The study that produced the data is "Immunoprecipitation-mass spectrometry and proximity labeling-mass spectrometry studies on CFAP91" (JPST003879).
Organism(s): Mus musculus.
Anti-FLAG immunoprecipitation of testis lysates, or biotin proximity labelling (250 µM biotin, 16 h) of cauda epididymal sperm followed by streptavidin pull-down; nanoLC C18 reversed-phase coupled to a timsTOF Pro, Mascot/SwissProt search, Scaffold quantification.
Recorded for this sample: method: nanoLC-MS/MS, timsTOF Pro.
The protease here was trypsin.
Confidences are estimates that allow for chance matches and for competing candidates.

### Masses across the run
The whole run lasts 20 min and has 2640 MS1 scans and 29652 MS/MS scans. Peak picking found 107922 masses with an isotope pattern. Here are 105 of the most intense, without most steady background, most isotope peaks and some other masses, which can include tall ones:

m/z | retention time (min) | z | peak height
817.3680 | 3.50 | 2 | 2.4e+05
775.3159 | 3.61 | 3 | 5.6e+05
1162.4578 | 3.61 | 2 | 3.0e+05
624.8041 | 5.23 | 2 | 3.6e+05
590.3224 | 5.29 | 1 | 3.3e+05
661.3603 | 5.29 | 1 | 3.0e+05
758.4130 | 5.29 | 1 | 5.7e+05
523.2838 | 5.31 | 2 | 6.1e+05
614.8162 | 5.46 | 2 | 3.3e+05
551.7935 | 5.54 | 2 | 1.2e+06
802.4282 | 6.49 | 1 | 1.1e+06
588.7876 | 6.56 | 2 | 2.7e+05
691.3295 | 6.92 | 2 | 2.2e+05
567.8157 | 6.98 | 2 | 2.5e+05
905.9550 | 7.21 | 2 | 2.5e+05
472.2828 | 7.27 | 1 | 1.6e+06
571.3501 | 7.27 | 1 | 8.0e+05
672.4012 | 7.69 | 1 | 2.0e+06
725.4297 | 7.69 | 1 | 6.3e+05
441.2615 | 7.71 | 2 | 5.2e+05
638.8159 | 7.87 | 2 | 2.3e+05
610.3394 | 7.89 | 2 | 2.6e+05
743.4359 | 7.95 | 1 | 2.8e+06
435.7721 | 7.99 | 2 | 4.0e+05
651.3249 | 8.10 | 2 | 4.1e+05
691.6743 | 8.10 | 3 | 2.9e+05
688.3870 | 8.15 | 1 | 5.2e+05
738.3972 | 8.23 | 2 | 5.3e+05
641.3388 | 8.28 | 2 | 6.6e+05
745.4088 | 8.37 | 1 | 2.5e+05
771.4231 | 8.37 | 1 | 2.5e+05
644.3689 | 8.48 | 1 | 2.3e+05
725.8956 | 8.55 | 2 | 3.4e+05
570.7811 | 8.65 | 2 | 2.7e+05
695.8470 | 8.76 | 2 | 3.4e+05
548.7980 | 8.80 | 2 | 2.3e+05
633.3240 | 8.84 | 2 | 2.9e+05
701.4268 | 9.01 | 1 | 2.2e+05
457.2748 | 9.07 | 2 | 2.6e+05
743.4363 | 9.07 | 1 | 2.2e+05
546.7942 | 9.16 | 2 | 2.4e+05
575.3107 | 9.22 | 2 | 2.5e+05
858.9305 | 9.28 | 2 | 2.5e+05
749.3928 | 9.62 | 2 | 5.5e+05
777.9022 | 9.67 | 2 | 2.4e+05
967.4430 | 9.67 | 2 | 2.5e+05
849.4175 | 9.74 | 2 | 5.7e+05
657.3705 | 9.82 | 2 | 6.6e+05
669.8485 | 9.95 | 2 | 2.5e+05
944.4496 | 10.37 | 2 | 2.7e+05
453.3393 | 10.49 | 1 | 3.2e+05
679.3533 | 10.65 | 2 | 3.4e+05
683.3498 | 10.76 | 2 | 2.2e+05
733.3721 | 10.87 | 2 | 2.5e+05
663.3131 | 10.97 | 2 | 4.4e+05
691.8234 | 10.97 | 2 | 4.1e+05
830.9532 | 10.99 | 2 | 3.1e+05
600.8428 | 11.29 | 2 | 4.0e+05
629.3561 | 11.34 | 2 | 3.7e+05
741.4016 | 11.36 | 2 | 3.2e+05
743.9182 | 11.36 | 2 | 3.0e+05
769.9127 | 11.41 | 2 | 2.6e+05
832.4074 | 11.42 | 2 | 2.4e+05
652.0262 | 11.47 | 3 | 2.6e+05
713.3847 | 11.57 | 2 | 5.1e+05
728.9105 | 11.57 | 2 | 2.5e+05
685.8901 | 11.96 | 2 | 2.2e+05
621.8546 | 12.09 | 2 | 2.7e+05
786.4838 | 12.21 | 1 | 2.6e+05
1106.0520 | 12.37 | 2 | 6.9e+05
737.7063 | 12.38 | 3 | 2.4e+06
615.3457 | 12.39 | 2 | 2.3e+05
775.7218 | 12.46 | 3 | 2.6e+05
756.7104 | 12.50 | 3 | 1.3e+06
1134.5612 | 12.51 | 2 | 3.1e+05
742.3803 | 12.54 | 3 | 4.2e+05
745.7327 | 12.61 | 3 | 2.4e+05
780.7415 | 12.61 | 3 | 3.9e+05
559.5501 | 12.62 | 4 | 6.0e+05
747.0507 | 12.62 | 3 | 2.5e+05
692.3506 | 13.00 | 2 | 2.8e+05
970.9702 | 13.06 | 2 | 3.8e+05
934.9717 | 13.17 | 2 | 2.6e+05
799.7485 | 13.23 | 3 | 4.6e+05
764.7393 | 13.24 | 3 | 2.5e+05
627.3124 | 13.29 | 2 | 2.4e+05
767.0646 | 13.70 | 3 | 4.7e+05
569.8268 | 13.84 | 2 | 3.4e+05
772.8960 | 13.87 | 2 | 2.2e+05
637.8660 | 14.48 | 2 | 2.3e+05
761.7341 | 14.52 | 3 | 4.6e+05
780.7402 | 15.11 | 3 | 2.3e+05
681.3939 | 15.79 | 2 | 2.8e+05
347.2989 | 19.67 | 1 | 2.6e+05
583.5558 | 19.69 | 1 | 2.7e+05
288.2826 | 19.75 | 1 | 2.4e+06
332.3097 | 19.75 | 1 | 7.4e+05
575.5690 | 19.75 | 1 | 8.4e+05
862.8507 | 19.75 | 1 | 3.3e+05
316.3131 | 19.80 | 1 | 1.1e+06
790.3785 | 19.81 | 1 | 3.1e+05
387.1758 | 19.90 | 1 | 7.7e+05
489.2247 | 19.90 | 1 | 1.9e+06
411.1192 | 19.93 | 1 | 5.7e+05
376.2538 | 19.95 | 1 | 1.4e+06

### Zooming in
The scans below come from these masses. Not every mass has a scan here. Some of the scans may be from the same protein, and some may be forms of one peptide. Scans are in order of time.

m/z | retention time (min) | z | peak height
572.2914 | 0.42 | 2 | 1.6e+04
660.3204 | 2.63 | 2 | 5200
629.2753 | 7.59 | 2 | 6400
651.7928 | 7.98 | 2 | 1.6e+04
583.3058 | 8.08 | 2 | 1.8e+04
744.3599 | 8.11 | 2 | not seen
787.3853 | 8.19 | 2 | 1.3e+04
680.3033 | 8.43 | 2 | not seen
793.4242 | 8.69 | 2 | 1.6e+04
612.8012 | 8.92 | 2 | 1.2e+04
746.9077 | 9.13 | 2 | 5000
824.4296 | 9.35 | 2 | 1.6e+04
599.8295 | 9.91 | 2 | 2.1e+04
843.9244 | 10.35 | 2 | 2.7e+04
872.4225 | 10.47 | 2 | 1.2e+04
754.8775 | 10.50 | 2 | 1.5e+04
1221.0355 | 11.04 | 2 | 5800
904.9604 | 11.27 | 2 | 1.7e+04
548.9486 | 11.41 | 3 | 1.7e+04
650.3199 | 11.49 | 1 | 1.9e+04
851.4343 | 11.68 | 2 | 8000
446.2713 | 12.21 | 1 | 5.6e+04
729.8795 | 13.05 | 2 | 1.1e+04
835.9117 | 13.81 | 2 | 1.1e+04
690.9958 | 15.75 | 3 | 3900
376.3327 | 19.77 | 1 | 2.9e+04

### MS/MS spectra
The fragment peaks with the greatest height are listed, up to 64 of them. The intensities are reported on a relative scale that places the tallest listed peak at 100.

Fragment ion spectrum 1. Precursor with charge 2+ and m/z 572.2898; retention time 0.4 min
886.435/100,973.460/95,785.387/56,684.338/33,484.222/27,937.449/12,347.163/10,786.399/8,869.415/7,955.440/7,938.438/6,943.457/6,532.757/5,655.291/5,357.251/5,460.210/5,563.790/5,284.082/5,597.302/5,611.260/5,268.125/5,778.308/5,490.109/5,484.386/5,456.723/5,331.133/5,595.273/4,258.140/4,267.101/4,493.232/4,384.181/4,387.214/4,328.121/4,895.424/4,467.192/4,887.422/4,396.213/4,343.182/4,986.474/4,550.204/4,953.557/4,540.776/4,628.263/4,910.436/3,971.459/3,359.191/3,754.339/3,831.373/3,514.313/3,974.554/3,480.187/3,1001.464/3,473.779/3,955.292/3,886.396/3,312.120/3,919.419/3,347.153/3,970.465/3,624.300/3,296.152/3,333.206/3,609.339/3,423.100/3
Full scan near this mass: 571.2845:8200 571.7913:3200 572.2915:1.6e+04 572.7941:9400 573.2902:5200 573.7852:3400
Labelled peaks: 886.435 (y8), 973.460 (y9), 785.387 (y7), 684.338 (y6), 484.222 (y4), 347.163 (y3), 869.415 (y8-NH3), 955.440 (y9-H2O), 597.302 (y5), 258.140 (b2), 467.192 (y4-NH3), 359.191 (b3)
Match: [+57.0215]-ISTTSIHGDR
Probability correct: 0.75

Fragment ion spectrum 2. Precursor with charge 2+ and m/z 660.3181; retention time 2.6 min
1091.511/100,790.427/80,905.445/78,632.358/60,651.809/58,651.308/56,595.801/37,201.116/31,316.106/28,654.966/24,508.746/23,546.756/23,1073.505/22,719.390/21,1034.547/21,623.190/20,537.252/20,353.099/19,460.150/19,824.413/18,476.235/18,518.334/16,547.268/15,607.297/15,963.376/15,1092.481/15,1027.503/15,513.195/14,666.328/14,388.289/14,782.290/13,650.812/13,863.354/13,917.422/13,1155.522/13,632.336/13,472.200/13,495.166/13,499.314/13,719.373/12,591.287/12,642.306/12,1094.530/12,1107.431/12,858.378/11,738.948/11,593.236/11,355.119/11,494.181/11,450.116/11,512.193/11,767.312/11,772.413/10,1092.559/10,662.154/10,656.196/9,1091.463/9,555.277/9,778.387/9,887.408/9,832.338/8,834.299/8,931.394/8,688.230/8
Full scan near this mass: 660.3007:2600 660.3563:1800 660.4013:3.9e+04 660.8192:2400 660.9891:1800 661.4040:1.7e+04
Labelled peaks: 1091.511 (y10), 790.427 (y7), 905.445 (y8), 632.358 (y5), 651.809 (prec-NH3 2+), 651.308 (prec-H2O 2+), 595.801 (y11 2+), 508.746 (y9-H2O 2+), 1073.505 (y10-H2O), 719.390 (y6), 537.252 (y10-H2O 2+), 388.289 (y3), 1155.522 (b11-H2O), 499.314 (y4-H2O), 512.193 (b5-H2O), 772.413 (y7-H2O)
Match: EVGEDASDEKLK
Probability correct: 0.99

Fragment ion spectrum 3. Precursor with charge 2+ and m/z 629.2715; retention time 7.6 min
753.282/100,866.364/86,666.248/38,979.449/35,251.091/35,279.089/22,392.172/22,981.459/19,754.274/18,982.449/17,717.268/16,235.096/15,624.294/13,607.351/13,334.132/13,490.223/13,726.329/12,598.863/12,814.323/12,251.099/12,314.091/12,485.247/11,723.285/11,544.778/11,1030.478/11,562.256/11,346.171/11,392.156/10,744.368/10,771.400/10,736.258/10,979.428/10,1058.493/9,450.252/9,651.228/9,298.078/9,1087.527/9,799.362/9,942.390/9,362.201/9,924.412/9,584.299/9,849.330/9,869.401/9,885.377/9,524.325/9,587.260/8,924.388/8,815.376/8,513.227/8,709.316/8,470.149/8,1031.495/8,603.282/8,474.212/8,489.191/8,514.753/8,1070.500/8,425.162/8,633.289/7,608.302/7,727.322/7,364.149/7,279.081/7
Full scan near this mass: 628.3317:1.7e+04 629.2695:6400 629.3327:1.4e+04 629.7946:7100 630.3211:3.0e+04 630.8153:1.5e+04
Labelled peaks: 753.282 (y6), 866.364 (y7), 666.248 (y5), 979.449 (y8), 490.223 (y8 2+), 251.099 (a2), 736.258 (y6-NH3), 849.330 (y7-NH3), 489.191 (y4-NH3)
Match: DYLISC[+57.0215]SEDR
Probability correct: 0.90

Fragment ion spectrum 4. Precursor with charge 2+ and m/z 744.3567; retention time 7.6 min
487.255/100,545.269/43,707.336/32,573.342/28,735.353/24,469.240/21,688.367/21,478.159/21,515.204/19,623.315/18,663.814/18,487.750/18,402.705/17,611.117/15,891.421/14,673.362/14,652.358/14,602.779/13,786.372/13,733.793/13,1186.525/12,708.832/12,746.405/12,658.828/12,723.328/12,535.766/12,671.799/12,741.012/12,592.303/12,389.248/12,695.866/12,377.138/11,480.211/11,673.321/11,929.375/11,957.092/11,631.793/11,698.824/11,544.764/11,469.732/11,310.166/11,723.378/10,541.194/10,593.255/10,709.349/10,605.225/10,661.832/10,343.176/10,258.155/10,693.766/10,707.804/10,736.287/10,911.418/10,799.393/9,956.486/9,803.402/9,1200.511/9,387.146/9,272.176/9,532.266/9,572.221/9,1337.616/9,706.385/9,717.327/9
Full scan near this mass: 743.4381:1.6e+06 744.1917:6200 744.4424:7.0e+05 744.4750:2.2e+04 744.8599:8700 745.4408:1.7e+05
Labelled peaks: 487.255 (y8 2+), 573.342 (y4), 735.353 (prec-H2O 2+), 688.367 (y5), 515.204 (b4), 786.372 (y6-NH3), 1186.525 (y10-NH3), 658.828 (y11 2+), 535.766 (y9-H2O 2+), 544.764 (y9 2+), 956.486 (y8-NH3), 803.402 (y6), 1200.511 (b10), 572.221 (b5)
Match: [+57.0215]-NLDDGIDDERLR
Probability correct: 0.90

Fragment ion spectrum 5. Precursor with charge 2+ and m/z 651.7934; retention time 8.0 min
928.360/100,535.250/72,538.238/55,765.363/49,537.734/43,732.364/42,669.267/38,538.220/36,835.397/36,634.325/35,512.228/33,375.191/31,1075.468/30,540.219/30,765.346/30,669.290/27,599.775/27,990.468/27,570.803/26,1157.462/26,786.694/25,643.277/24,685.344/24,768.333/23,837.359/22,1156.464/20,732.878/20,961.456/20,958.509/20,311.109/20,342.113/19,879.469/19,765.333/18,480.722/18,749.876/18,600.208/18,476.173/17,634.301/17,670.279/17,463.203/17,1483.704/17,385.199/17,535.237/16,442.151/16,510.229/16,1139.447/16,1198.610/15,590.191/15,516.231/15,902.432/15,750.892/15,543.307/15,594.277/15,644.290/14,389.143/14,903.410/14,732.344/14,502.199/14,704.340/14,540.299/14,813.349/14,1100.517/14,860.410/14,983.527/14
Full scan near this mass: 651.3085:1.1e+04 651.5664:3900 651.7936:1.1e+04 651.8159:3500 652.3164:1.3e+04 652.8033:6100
Labelled peaks: 928.360 (b8), 535.250 (y4), 538.238 (y9 2+ iso1), 765.363 (y6), 537.734 (y9 2+), 669.267 (b6), 538.220 (b5), 634.325 (y5), 512.228 (b9-H2O 2+), 1157.462 (b10 iso1), 643.277 (prec-NH3 2+), 768.333 (b7), 1156.464 (b10), 510.229 (a5), 902.432 (y7), 594.277 (y10 2+)
Match: DIDGHMVC[+57.0215]LDK
Probability correct: 0.99

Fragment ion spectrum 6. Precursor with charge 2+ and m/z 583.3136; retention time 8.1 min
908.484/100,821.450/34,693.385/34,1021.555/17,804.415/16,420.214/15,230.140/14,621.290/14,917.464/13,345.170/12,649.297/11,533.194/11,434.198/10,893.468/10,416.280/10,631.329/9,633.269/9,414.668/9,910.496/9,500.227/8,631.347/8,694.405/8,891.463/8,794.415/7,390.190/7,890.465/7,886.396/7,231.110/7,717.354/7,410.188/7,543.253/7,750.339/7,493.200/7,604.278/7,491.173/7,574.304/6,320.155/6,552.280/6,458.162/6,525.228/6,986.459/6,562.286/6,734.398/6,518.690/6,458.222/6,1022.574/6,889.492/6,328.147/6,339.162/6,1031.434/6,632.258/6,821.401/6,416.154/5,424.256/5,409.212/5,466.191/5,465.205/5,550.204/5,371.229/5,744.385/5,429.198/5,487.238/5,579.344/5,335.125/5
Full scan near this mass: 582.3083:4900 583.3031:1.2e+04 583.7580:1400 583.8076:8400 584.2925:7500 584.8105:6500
Labelled peaks: 908.484 (y8), 821.450 (y7), 693.385 (y6), 1021.555 (y9), 804.415 (y7-NH3), 345.170 (b3), 434.198 (int(NYGV)), 416.280 (y4), 891.463 (y8-NH3), 890.465 (y8-H2O), 750.339 (b6), 493.200 (int(SQNY)), 574.304 (prec-H2O 2+), 320.155 (int(YGV)), 579.344 (y5)
Match: [+57.0215]-SLSQNYGVLK
Probability correct: 0.85

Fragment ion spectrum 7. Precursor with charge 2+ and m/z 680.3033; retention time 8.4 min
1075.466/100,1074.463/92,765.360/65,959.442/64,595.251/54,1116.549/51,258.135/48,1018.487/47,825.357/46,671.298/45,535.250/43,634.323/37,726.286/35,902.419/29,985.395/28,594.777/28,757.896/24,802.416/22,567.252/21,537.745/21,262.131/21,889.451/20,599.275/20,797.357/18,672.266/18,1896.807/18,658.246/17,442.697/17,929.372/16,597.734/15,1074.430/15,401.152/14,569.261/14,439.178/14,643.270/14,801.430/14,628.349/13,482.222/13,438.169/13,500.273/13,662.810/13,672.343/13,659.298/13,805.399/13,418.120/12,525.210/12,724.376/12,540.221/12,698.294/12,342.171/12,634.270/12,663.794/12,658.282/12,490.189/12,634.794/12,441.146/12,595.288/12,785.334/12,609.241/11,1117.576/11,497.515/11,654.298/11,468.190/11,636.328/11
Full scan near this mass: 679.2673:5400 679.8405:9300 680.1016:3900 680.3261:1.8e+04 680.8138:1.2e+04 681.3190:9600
Against scan 5, this peptide measures about 57.02 Da heavier. Shared peaks include that scan's y4, y5, y6, y7 and y9 2+. Shifted by that mass: scan 5's b5 to 595.251, b6 to 726.286, b7 to 825.357, b8 to 985.395.
Labelled peaks: 1075.466 (y9 iso1), 1074.463 (y9), 765.360 (y6), 959.442 (y8), 595.251 (b5), 825.357 (b7), 671.298 (prec-H2O 2+), 535.250 (y4), 634.323 (y5), 726.286 (b6), 902.419 (y7), 985.395 (b8), 567.252 (a5), 537.745 (y9 2+), 797.357 (a7), 698.294 (a6)
Match: [+57.0215]-DIDGHMVC[+57.0215]LDK
Probability correct: 0.60
Alternative assignments: D[+57.0215]IDGHMVC[+57.0215]LDK (0.10)

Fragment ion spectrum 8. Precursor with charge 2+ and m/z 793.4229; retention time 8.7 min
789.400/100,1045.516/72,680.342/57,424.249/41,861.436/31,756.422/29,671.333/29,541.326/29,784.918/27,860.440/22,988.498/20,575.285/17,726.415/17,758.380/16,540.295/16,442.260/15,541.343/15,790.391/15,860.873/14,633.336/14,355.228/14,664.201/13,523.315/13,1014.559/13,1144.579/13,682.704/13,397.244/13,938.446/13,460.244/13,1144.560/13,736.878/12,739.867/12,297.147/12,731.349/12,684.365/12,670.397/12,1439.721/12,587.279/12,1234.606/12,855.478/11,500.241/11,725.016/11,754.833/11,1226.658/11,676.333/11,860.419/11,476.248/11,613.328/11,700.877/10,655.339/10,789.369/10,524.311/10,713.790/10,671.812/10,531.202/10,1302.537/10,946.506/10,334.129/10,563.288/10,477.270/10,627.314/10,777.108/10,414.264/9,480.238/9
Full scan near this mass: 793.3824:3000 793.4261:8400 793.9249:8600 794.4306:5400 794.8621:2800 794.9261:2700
Labelled peaks: 789.400 (y7), 1045.516 (y10), 680.342 (y13 2+), 424.249 (b4-H2O), 671.333 (y13-H2O 2+), 541.326 (b5), 784.918 (prec-NH3 2+), 860.440 (y8), 988.498 (y9), 726.415 (b7), 442.260 (b4), 355.228 (b3), 523.315 (b5-H2O), 1144.579 (y11), 736.878 (y14 2+), 1439.721 (b14), 524.311 (b5-NH3)
Match: LLQSVGQAPESISEK
Probability correct: 0.99

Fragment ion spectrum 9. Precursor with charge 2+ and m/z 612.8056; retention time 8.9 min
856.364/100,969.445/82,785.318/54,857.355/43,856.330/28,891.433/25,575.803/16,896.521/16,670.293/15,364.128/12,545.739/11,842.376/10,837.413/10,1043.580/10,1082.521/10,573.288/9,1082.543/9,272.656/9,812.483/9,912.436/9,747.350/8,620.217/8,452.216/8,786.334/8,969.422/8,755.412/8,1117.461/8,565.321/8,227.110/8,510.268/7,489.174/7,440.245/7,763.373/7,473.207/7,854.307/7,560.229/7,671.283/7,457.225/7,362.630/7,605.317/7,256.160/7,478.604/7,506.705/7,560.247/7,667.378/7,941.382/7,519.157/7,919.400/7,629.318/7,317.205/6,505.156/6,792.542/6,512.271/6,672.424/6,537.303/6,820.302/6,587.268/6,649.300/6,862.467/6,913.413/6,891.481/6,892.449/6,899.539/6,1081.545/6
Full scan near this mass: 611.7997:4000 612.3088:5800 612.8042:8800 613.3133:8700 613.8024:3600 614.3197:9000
Labelled peaks: 856.364 (y7), 969.445 (y8), 785.318 (y6), 670.293 (y5), 1082.521 (y9), 510.268 (y4), 256.160 (b3), 537.303 (b6-H2O)
Match: AAIIADC[+57.0215]STFR
Probability correct: 0.99

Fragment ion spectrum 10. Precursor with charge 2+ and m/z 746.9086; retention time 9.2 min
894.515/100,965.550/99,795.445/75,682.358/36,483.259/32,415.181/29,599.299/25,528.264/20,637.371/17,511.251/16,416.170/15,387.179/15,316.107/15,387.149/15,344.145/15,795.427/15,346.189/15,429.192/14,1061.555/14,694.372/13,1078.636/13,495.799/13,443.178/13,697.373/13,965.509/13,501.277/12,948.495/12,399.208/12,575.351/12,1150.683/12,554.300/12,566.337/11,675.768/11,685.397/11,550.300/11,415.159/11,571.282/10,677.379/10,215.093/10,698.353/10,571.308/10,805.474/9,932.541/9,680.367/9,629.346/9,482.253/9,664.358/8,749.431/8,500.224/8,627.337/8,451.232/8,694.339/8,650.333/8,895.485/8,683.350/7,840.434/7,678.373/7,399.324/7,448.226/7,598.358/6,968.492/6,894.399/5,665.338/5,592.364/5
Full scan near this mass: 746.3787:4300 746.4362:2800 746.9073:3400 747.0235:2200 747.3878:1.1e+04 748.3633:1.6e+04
Labelled peaks: 894.515 (y8), 965.550 (y9), 795.445 (y7), 682.358 (y6), 483.259 (y4), 415.181 (b4), 599.299 (b6), 528.264 (b5), 344.145 (b3), 1078.636 (y10), 697.373 (y13 2+), 554.300 (y5), 571.308 (a6), 680.367 (b7-H2O), 665.338 (y6-NH3)
Match: VDEAIAVLQAHQAK
Probability correct: 0.99

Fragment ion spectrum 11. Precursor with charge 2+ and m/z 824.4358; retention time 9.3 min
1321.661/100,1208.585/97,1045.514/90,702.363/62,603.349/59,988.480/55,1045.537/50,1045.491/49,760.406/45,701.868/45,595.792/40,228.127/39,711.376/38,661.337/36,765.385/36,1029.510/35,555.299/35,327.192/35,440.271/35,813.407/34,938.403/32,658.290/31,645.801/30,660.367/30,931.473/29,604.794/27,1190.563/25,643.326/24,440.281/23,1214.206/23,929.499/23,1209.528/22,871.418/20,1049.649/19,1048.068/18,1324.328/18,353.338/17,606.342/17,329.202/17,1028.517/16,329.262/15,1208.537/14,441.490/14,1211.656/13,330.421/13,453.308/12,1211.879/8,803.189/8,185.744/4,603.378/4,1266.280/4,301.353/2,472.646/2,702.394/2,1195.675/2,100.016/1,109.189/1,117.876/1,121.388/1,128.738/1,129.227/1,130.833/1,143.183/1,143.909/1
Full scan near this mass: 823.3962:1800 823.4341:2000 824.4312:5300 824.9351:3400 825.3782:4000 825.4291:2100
Labelled peaks: 1321.661 (y12), 1208.585 (y11), 1045.514 (y10), 702.363 (y6), 603.349 (b5), 988.480 (y9), 760.406 (y14 2+), 701.868 (y13-H2O 2+), 595.792 (y11-H2O 2+), 661.337 (y12 2+), 555.299 (y5), 813.407 (y7-NH3), 660.367 (b6), 931.473 (y8), 604.794 (y11 2+), 1190.563 (y11-H2O), 440.281 (b4)
Match: [+57.0215]-AVVIYGGTQFGHSVR
Probability correct: 0.90

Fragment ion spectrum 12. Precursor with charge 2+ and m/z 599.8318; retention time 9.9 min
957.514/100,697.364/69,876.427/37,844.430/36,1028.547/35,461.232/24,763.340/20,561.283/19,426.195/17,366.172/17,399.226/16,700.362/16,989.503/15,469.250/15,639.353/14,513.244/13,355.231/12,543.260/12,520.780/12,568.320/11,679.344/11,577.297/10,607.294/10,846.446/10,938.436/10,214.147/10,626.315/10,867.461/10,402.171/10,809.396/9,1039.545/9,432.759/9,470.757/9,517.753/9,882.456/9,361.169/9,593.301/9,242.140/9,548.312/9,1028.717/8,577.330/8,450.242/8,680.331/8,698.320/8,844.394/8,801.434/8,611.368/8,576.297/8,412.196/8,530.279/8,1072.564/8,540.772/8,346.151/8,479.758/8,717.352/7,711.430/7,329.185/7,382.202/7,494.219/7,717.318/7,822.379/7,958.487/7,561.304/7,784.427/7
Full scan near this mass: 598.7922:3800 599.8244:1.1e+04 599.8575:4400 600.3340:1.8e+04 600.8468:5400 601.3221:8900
Labelled peaks: 957.514 (y8), 697.364 (y6), 844.430 (y7), 1028.547 (y9), 461.232 (y4), 469.250 (int(ALFH)), 639.353 (b5), 513.244 (int(FHVE)), 355.231 (b3), 679.344 (y6-H2O), 867.461 (b7), 470.757 (y8-NH3 2+), 680.331 (y6-NH3)
Match: [+57.0215]-LALFHVEQGK
Probability correct: 0.90

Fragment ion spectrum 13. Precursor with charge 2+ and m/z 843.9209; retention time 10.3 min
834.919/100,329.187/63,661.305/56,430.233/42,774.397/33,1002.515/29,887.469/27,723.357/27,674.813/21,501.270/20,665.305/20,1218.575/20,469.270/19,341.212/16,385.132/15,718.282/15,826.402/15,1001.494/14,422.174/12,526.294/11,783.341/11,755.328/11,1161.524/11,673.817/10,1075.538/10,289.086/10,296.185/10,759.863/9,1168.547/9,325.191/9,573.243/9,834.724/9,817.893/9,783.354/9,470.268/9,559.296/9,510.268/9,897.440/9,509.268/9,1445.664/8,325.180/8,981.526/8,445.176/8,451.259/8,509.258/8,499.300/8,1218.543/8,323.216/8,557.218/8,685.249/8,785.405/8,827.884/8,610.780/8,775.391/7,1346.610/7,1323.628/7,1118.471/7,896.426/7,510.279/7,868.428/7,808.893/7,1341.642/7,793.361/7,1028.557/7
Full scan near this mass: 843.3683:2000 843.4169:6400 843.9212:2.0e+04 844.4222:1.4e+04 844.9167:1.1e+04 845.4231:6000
Labelled peaks: 834.919 (prec-H2O 2+), 329.187 (y3), 661.305 (y6), 430.233 (y4), 774.397 (y7), 887.469 (y8), 723.357 (y13 2+), 501.270 (y5), 665.305 (y12-NH3 2+), 1218.575 (y11), 469.270 (b4), 341.212 (b3), 1001.494 (y9), 526.294 (b5), 783.341 (b7-NH3), 1161.524 (y10), 673.817 (y12 2+), 1168.547 (b10-H2O), 509.268 (b5-NH3), 1445.664 (y13), 451.259 (b4-H2O), 1346.610 (y12), 896.426 (b8-NH3), 1341.642 (b12-NH3)
Match: QIVQGC[+57.0215]NILC[+57.0215]ATPGR
Probability correct: 0.99

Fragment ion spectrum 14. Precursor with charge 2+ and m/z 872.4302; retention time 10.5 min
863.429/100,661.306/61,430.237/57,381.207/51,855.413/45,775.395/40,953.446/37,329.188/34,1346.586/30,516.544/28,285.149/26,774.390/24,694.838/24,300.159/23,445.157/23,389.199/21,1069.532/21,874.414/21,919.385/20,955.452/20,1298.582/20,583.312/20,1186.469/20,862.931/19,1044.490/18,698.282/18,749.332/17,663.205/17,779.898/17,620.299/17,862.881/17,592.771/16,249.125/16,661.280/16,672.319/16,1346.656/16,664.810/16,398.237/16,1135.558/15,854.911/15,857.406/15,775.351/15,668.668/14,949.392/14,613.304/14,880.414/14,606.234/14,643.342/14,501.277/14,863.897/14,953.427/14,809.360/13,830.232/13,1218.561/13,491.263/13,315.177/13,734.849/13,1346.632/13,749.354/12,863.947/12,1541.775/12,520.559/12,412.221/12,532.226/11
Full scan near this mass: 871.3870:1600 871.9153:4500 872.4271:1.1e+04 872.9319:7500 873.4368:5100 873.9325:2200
Compared with scan 13, the neutral mass is about 57.02 Da heavier. The peaks in common include scan 13's y3, y4, y5, y6, y7, y11 and y12. Moved by the same mass: scan 13's b3 to 398.237, b5 to 583.312.
Labelled peaks: 863.429 (prec-H2O 2+), 661.306 (y6), 430.237 (y4), 381.207 (b3-NH3), 953.446 (b8-NH3), 329.188 (y3), 774.390 (y7), 583.312 (b5), 779.898 (y14 2+), 664.810 (y12-H2O 2+), 398.237 (b3), 857.406 (b7), 501.277 (y5), 1218.561 (y11), 1346.632 (y12), 1541.775 (y14-NH3)
Match: [+57.0215]-QIVQGC[+57.0215]NILC[+57.0215]ATPGR
Probability correct: 0.90

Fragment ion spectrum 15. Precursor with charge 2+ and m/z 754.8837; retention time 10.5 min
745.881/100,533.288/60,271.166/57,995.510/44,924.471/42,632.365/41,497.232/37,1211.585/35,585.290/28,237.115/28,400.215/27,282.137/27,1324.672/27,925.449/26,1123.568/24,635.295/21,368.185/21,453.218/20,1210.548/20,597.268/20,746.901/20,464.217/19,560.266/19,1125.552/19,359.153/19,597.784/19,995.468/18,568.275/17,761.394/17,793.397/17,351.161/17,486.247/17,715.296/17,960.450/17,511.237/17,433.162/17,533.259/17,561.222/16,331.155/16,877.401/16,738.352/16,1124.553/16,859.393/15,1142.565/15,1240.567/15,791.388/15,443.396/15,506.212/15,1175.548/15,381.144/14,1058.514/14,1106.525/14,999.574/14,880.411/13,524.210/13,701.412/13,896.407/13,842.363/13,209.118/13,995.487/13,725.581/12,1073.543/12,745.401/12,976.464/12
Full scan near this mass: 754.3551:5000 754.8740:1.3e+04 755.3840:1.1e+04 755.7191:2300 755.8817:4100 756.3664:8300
Labelled peaks: 745.881 (prec-H2O 2+), 533.288 (y5), 995.510 (y9), 924.471 (y8), 632.365 (y6), 497.232 (b4-NH3), 585.290 (b5), 400.215 (int(ISQA)), 1123.568 (y10), 568.275 (b5-NH3), 761.394 (y7), 331.155 (y3-H2O), 877.401 (b7), 859.393 (b7-H2O), 1142.565 (b10-H2O), 1106.525 (y10-NH3), 976.464 (b8)
Match: [+57.0215]-QISQAYEVLADSK
Probability correct: 0.70

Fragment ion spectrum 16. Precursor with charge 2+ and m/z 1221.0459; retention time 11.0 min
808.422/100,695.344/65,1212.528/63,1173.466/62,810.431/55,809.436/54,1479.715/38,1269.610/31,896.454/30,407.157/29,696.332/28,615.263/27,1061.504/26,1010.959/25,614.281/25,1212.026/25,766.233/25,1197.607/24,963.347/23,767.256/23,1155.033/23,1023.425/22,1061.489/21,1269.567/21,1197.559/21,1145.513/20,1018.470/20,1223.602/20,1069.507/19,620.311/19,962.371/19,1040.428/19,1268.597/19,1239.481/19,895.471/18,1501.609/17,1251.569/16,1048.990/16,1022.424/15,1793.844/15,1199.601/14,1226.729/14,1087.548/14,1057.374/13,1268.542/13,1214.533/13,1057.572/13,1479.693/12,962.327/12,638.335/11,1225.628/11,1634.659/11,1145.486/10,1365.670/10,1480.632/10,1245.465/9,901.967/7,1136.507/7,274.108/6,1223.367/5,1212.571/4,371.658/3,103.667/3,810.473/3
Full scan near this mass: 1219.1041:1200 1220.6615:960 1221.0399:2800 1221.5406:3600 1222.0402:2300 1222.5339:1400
Labelled peaks: 808.422 (b8), 695.344 (b7), 1212.528 (prec-NH3 2+), 1173.466 (y10), 1479.715 (b15), 407.157 (y3), 1212.026 (prec-H2O 2+), 1197.607 (b12), 1061.489 (b21 2+), 1145.513 (b22-H2O 2+), 1069.507 (b11), 620.311 (b6-H2O), 962.371 (y8), 895.471 (b9), 638.335 (b6), 1365.670 (b14)
Match: HTLNTAGISSSQAPNPVDDESWD
Probability correct: 0.99

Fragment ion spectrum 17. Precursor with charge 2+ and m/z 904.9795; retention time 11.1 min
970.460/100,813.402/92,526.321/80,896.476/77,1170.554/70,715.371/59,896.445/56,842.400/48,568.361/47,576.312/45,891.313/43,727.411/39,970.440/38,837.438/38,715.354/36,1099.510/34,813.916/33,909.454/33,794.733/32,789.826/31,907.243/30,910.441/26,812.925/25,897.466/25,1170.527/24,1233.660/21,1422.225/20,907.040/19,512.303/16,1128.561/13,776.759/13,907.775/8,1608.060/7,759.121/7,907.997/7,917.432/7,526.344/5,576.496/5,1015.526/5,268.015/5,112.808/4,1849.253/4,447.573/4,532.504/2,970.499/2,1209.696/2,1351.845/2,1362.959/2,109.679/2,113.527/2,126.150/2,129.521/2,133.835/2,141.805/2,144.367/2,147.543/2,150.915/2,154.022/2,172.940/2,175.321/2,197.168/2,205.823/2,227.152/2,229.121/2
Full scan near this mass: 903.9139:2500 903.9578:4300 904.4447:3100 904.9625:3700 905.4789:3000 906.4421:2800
Labelled peaks: 970.460 (y8), 526.321 (b5), 896.476 (prec-NH3 2+), 1170.554 (y10), 842.400 (y7), 576.312 (y5), 1099.510 (y9), 812.925 (y14 2+), 1233.660 (b11)
Match: LADLLIAEQEHSSNLR
Probability correct: 0.90

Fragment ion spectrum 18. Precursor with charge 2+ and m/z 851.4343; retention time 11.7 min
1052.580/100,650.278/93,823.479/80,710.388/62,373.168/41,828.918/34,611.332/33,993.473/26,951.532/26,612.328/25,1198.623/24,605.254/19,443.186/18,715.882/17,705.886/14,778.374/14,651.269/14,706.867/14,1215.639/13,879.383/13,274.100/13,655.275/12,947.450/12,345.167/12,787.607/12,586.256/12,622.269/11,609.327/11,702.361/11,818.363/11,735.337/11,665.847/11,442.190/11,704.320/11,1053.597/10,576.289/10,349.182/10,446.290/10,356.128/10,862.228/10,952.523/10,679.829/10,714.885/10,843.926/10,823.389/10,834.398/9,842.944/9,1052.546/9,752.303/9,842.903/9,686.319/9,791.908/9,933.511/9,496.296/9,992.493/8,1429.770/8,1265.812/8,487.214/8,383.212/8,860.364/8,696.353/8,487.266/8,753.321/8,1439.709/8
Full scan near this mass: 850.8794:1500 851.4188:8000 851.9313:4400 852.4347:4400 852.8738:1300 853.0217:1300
Labelled peaks: 1052.580 (y9), 650.278 (b5), 823.479 (y7), 710.388 (y6), 373.168 (b3), 611.332 (y5), 951.532 (y8), 1198.623 (y10-NH3), 705.886 (y12-H2O 2+), 1215.639 (y10), 879.383 (b7), 274.100 (b2), 714.885 (y12 2+), 842.903 (prec-NH3 2+), 933.511 (y8-H2O), 496.296 (y4), 487.214 (b4), 383.212 (y3)
Match: [+57.0215]-TDVNYTQLVDLHAR
Probability correct: 0.75

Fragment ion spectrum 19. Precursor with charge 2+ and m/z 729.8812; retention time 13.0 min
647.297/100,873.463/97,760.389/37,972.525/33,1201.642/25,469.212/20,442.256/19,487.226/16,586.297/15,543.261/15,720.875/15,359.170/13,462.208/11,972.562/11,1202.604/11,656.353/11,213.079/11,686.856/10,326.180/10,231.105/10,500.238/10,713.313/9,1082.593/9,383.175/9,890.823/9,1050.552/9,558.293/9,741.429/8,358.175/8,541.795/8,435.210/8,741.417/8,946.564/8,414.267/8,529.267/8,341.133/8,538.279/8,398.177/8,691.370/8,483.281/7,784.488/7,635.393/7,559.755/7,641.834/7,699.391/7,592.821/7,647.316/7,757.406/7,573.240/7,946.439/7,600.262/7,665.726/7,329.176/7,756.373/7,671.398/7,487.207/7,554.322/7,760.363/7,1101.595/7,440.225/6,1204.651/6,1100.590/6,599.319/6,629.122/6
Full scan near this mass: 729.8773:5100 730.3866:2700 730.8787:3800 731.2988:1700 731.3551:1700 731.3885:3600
Labelled peaks: 647.297 (y6), 873.463 (y8), 760.389 (y7), 972.525 (y9), 1201.642 (y11), 469.212 (b4-H2O), 487.226 (b4), 586.297 (b5), 720.875 (prec-H2O 2+), 359.170 (b3), 1082.593 (y10-H2O), 541.795 (y10-H2O 2+), 699.391 (b6), 592.821 (y11-NH3 2+), 1101.595 (y10 iso1), 1100.590 (y10)
Match: AWTQVLLGQAEDK
Probability correct: 0.99

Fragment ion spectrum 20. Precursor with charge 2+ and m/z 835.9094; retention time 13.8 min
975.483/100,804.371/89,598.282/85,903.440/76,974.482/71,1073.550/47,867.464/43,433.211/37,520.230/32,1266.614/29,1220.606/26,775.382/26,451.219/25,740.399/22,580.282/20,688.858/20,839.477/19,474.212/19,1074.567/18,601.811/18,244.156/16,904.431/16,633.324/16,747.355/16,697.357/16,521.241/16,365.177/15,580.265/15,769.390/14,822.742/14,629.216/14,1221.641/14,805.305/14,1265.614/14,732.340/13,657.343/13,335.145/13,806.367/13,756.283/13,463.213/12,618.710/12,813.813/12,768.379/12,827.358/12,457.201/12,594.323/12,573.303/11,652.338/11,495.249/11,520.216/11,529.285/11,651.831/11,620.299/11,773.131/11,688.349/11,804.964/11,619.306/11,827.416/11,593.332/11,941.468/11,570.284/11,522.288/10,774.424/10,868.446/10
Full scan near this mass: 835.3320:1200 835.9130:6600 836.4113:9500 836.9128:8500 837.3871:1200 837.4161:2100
Labelled peaks: 804.371 (y8), 598.282 (b5), 903.440 (y9), 974.482 (y10), 1073.550 (y11), 867.464 (b8), 433.211 (b4-H2O), 520.230 (y5), 1220.606 (y12), 451.219 (b4), 740.399 (a7), 580.282 (b5-H2O), 747.355 (y7), 697.357 (b6), 335.145 (y2), 463.213 (y4), 768.379 (b7), 619.306 (y6), 827.416 (prec-NH3 2+)
Match: SSYLFVAVGQVGGAC[+57.0215]R
Probability correct: 0.90

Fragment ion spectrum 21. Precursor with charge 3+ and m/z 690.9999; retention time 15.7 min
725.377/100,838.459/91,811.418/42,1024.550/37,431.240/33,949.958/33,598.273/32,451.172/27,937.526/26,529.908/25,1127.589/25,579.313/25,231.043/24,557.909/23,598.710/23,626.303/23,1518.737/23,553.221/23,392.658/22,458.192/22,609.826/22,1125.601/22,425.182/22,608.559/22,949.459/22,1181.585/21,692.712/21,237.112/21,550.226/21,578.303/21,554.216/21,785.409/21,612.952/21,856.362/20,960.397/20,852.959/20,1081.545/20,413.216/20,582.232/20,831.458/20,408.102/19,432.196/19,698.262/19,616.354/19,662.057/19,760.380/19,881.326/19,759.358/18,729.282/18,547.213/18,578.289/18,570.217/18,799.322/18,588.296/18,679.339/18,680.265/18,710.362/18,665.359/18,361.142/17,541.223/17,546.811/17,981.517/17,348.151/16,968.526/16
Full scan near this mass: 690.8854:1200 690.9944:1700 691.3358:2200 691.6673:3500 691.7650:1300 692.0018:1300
Labelled peaks: 725.377 (y5), 838.459 (y6), 1024.550 (y8), 431.240 (y3), 937.526 (y7), 1518.737 (y12), 553.221 (b6), 1125.601 (y9), 578.303 (y4), 698.262 (b7-H2O), 799.322 (b8-H2O)
Match: SSGGYTYTETSVLFFHFK
Probability correct: 0.90

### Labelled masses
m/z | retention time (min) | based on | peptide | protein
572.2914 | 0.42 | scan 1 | [+57.0215]-ISTTSIHGDR (uncertain) | Ddx4, if the peptide is right
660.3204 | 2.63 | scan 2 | EVGEDASDEKLK | Csl
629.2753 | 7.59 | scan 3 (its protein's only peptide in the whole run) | DYLISC[+57.0215]SEDR | Spag16 (rests on one peptide)
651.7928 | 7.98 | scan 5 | DIDGHMVC[+57.0215]LDK | Gpx4
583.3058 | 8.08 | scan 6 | [+57.0215]-SLSQNYGVLK | Prdx2
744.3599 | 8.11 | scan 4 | [+57.0215]-NLDDGIDDERLR | Pabpc1
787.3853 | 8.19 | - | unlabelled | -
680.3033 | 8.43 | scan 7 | [+57.0215]-DIDGHMVC[+57.0215]LDK (uncertain) | Gpx4, if the peptide is right
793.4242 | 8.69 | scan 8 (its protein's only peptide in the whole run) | LLQSVGQAPESISEK | Nae1 (rests on one peptide)
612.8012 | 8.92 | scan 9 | AAIIADC[+57.0215]STFR | Eif4g3
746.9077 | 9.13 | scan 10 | VDEAIAVLQAHQAK | a variant or close relative of Pabpc1
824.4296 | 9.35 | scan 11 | [+57.0215]-AVVIYGGTQFGHSVR | Ddx4
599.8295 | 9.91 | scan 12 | [+57.0215]-LALFHVEQGK | Asrgl1
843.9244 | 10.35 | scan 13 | QIVQGC[+57.0215]NILC[+57.0215]ATPGR | Ddx4
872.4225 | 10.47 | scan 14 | [+57.0215]-QIVQGC[+57.0215]NILC[+57.0215]ATPGR | Ddx4
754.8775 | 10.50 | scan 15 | [+57.0215]-QISQAYEVLADSK (uncertain) | Dnaja1, if the peptide is right
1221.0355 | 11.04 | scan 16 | HTLNTAGISSSQAPNPVDDESWD | Ddx4
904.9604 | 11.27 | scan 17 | LADLLIAEQEHSSNLR | Tex14
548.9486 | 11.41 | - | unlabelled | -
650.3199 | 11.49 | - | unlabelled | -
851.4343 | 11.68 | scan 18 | [+57.0215]-TDVNYTQLVDLHAR (uncertain) | Gpx4, if the peptide is right
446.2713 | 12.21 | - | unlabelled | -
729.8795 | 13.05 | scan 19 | AWTQVLLGQAEDK | Dync1h1
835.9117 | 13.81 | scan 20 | SSYLFVAVGQVGGAC[+57.0215]R | Ddx4
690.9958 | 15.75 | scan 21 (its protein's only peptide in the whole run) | SSGGYTYTETSVLFFHFK | Ldha (rests on one peptide)
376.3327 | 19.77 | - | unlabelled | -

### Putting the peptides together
- Scans 4 and 10: 2 peptides of Polyadenylate-binding protein 1 (Pabpc1, P29341) or of its close relatives.
- Scans 11, 13, 14, 16 and 20: 4 peptides of ATP-dependent RNA helicase DDX4 (Ddx4, Q61496). These scans cover residues 369-398, 471-486 and 680-702 of its 702 residues. Scan 1 may belong here too.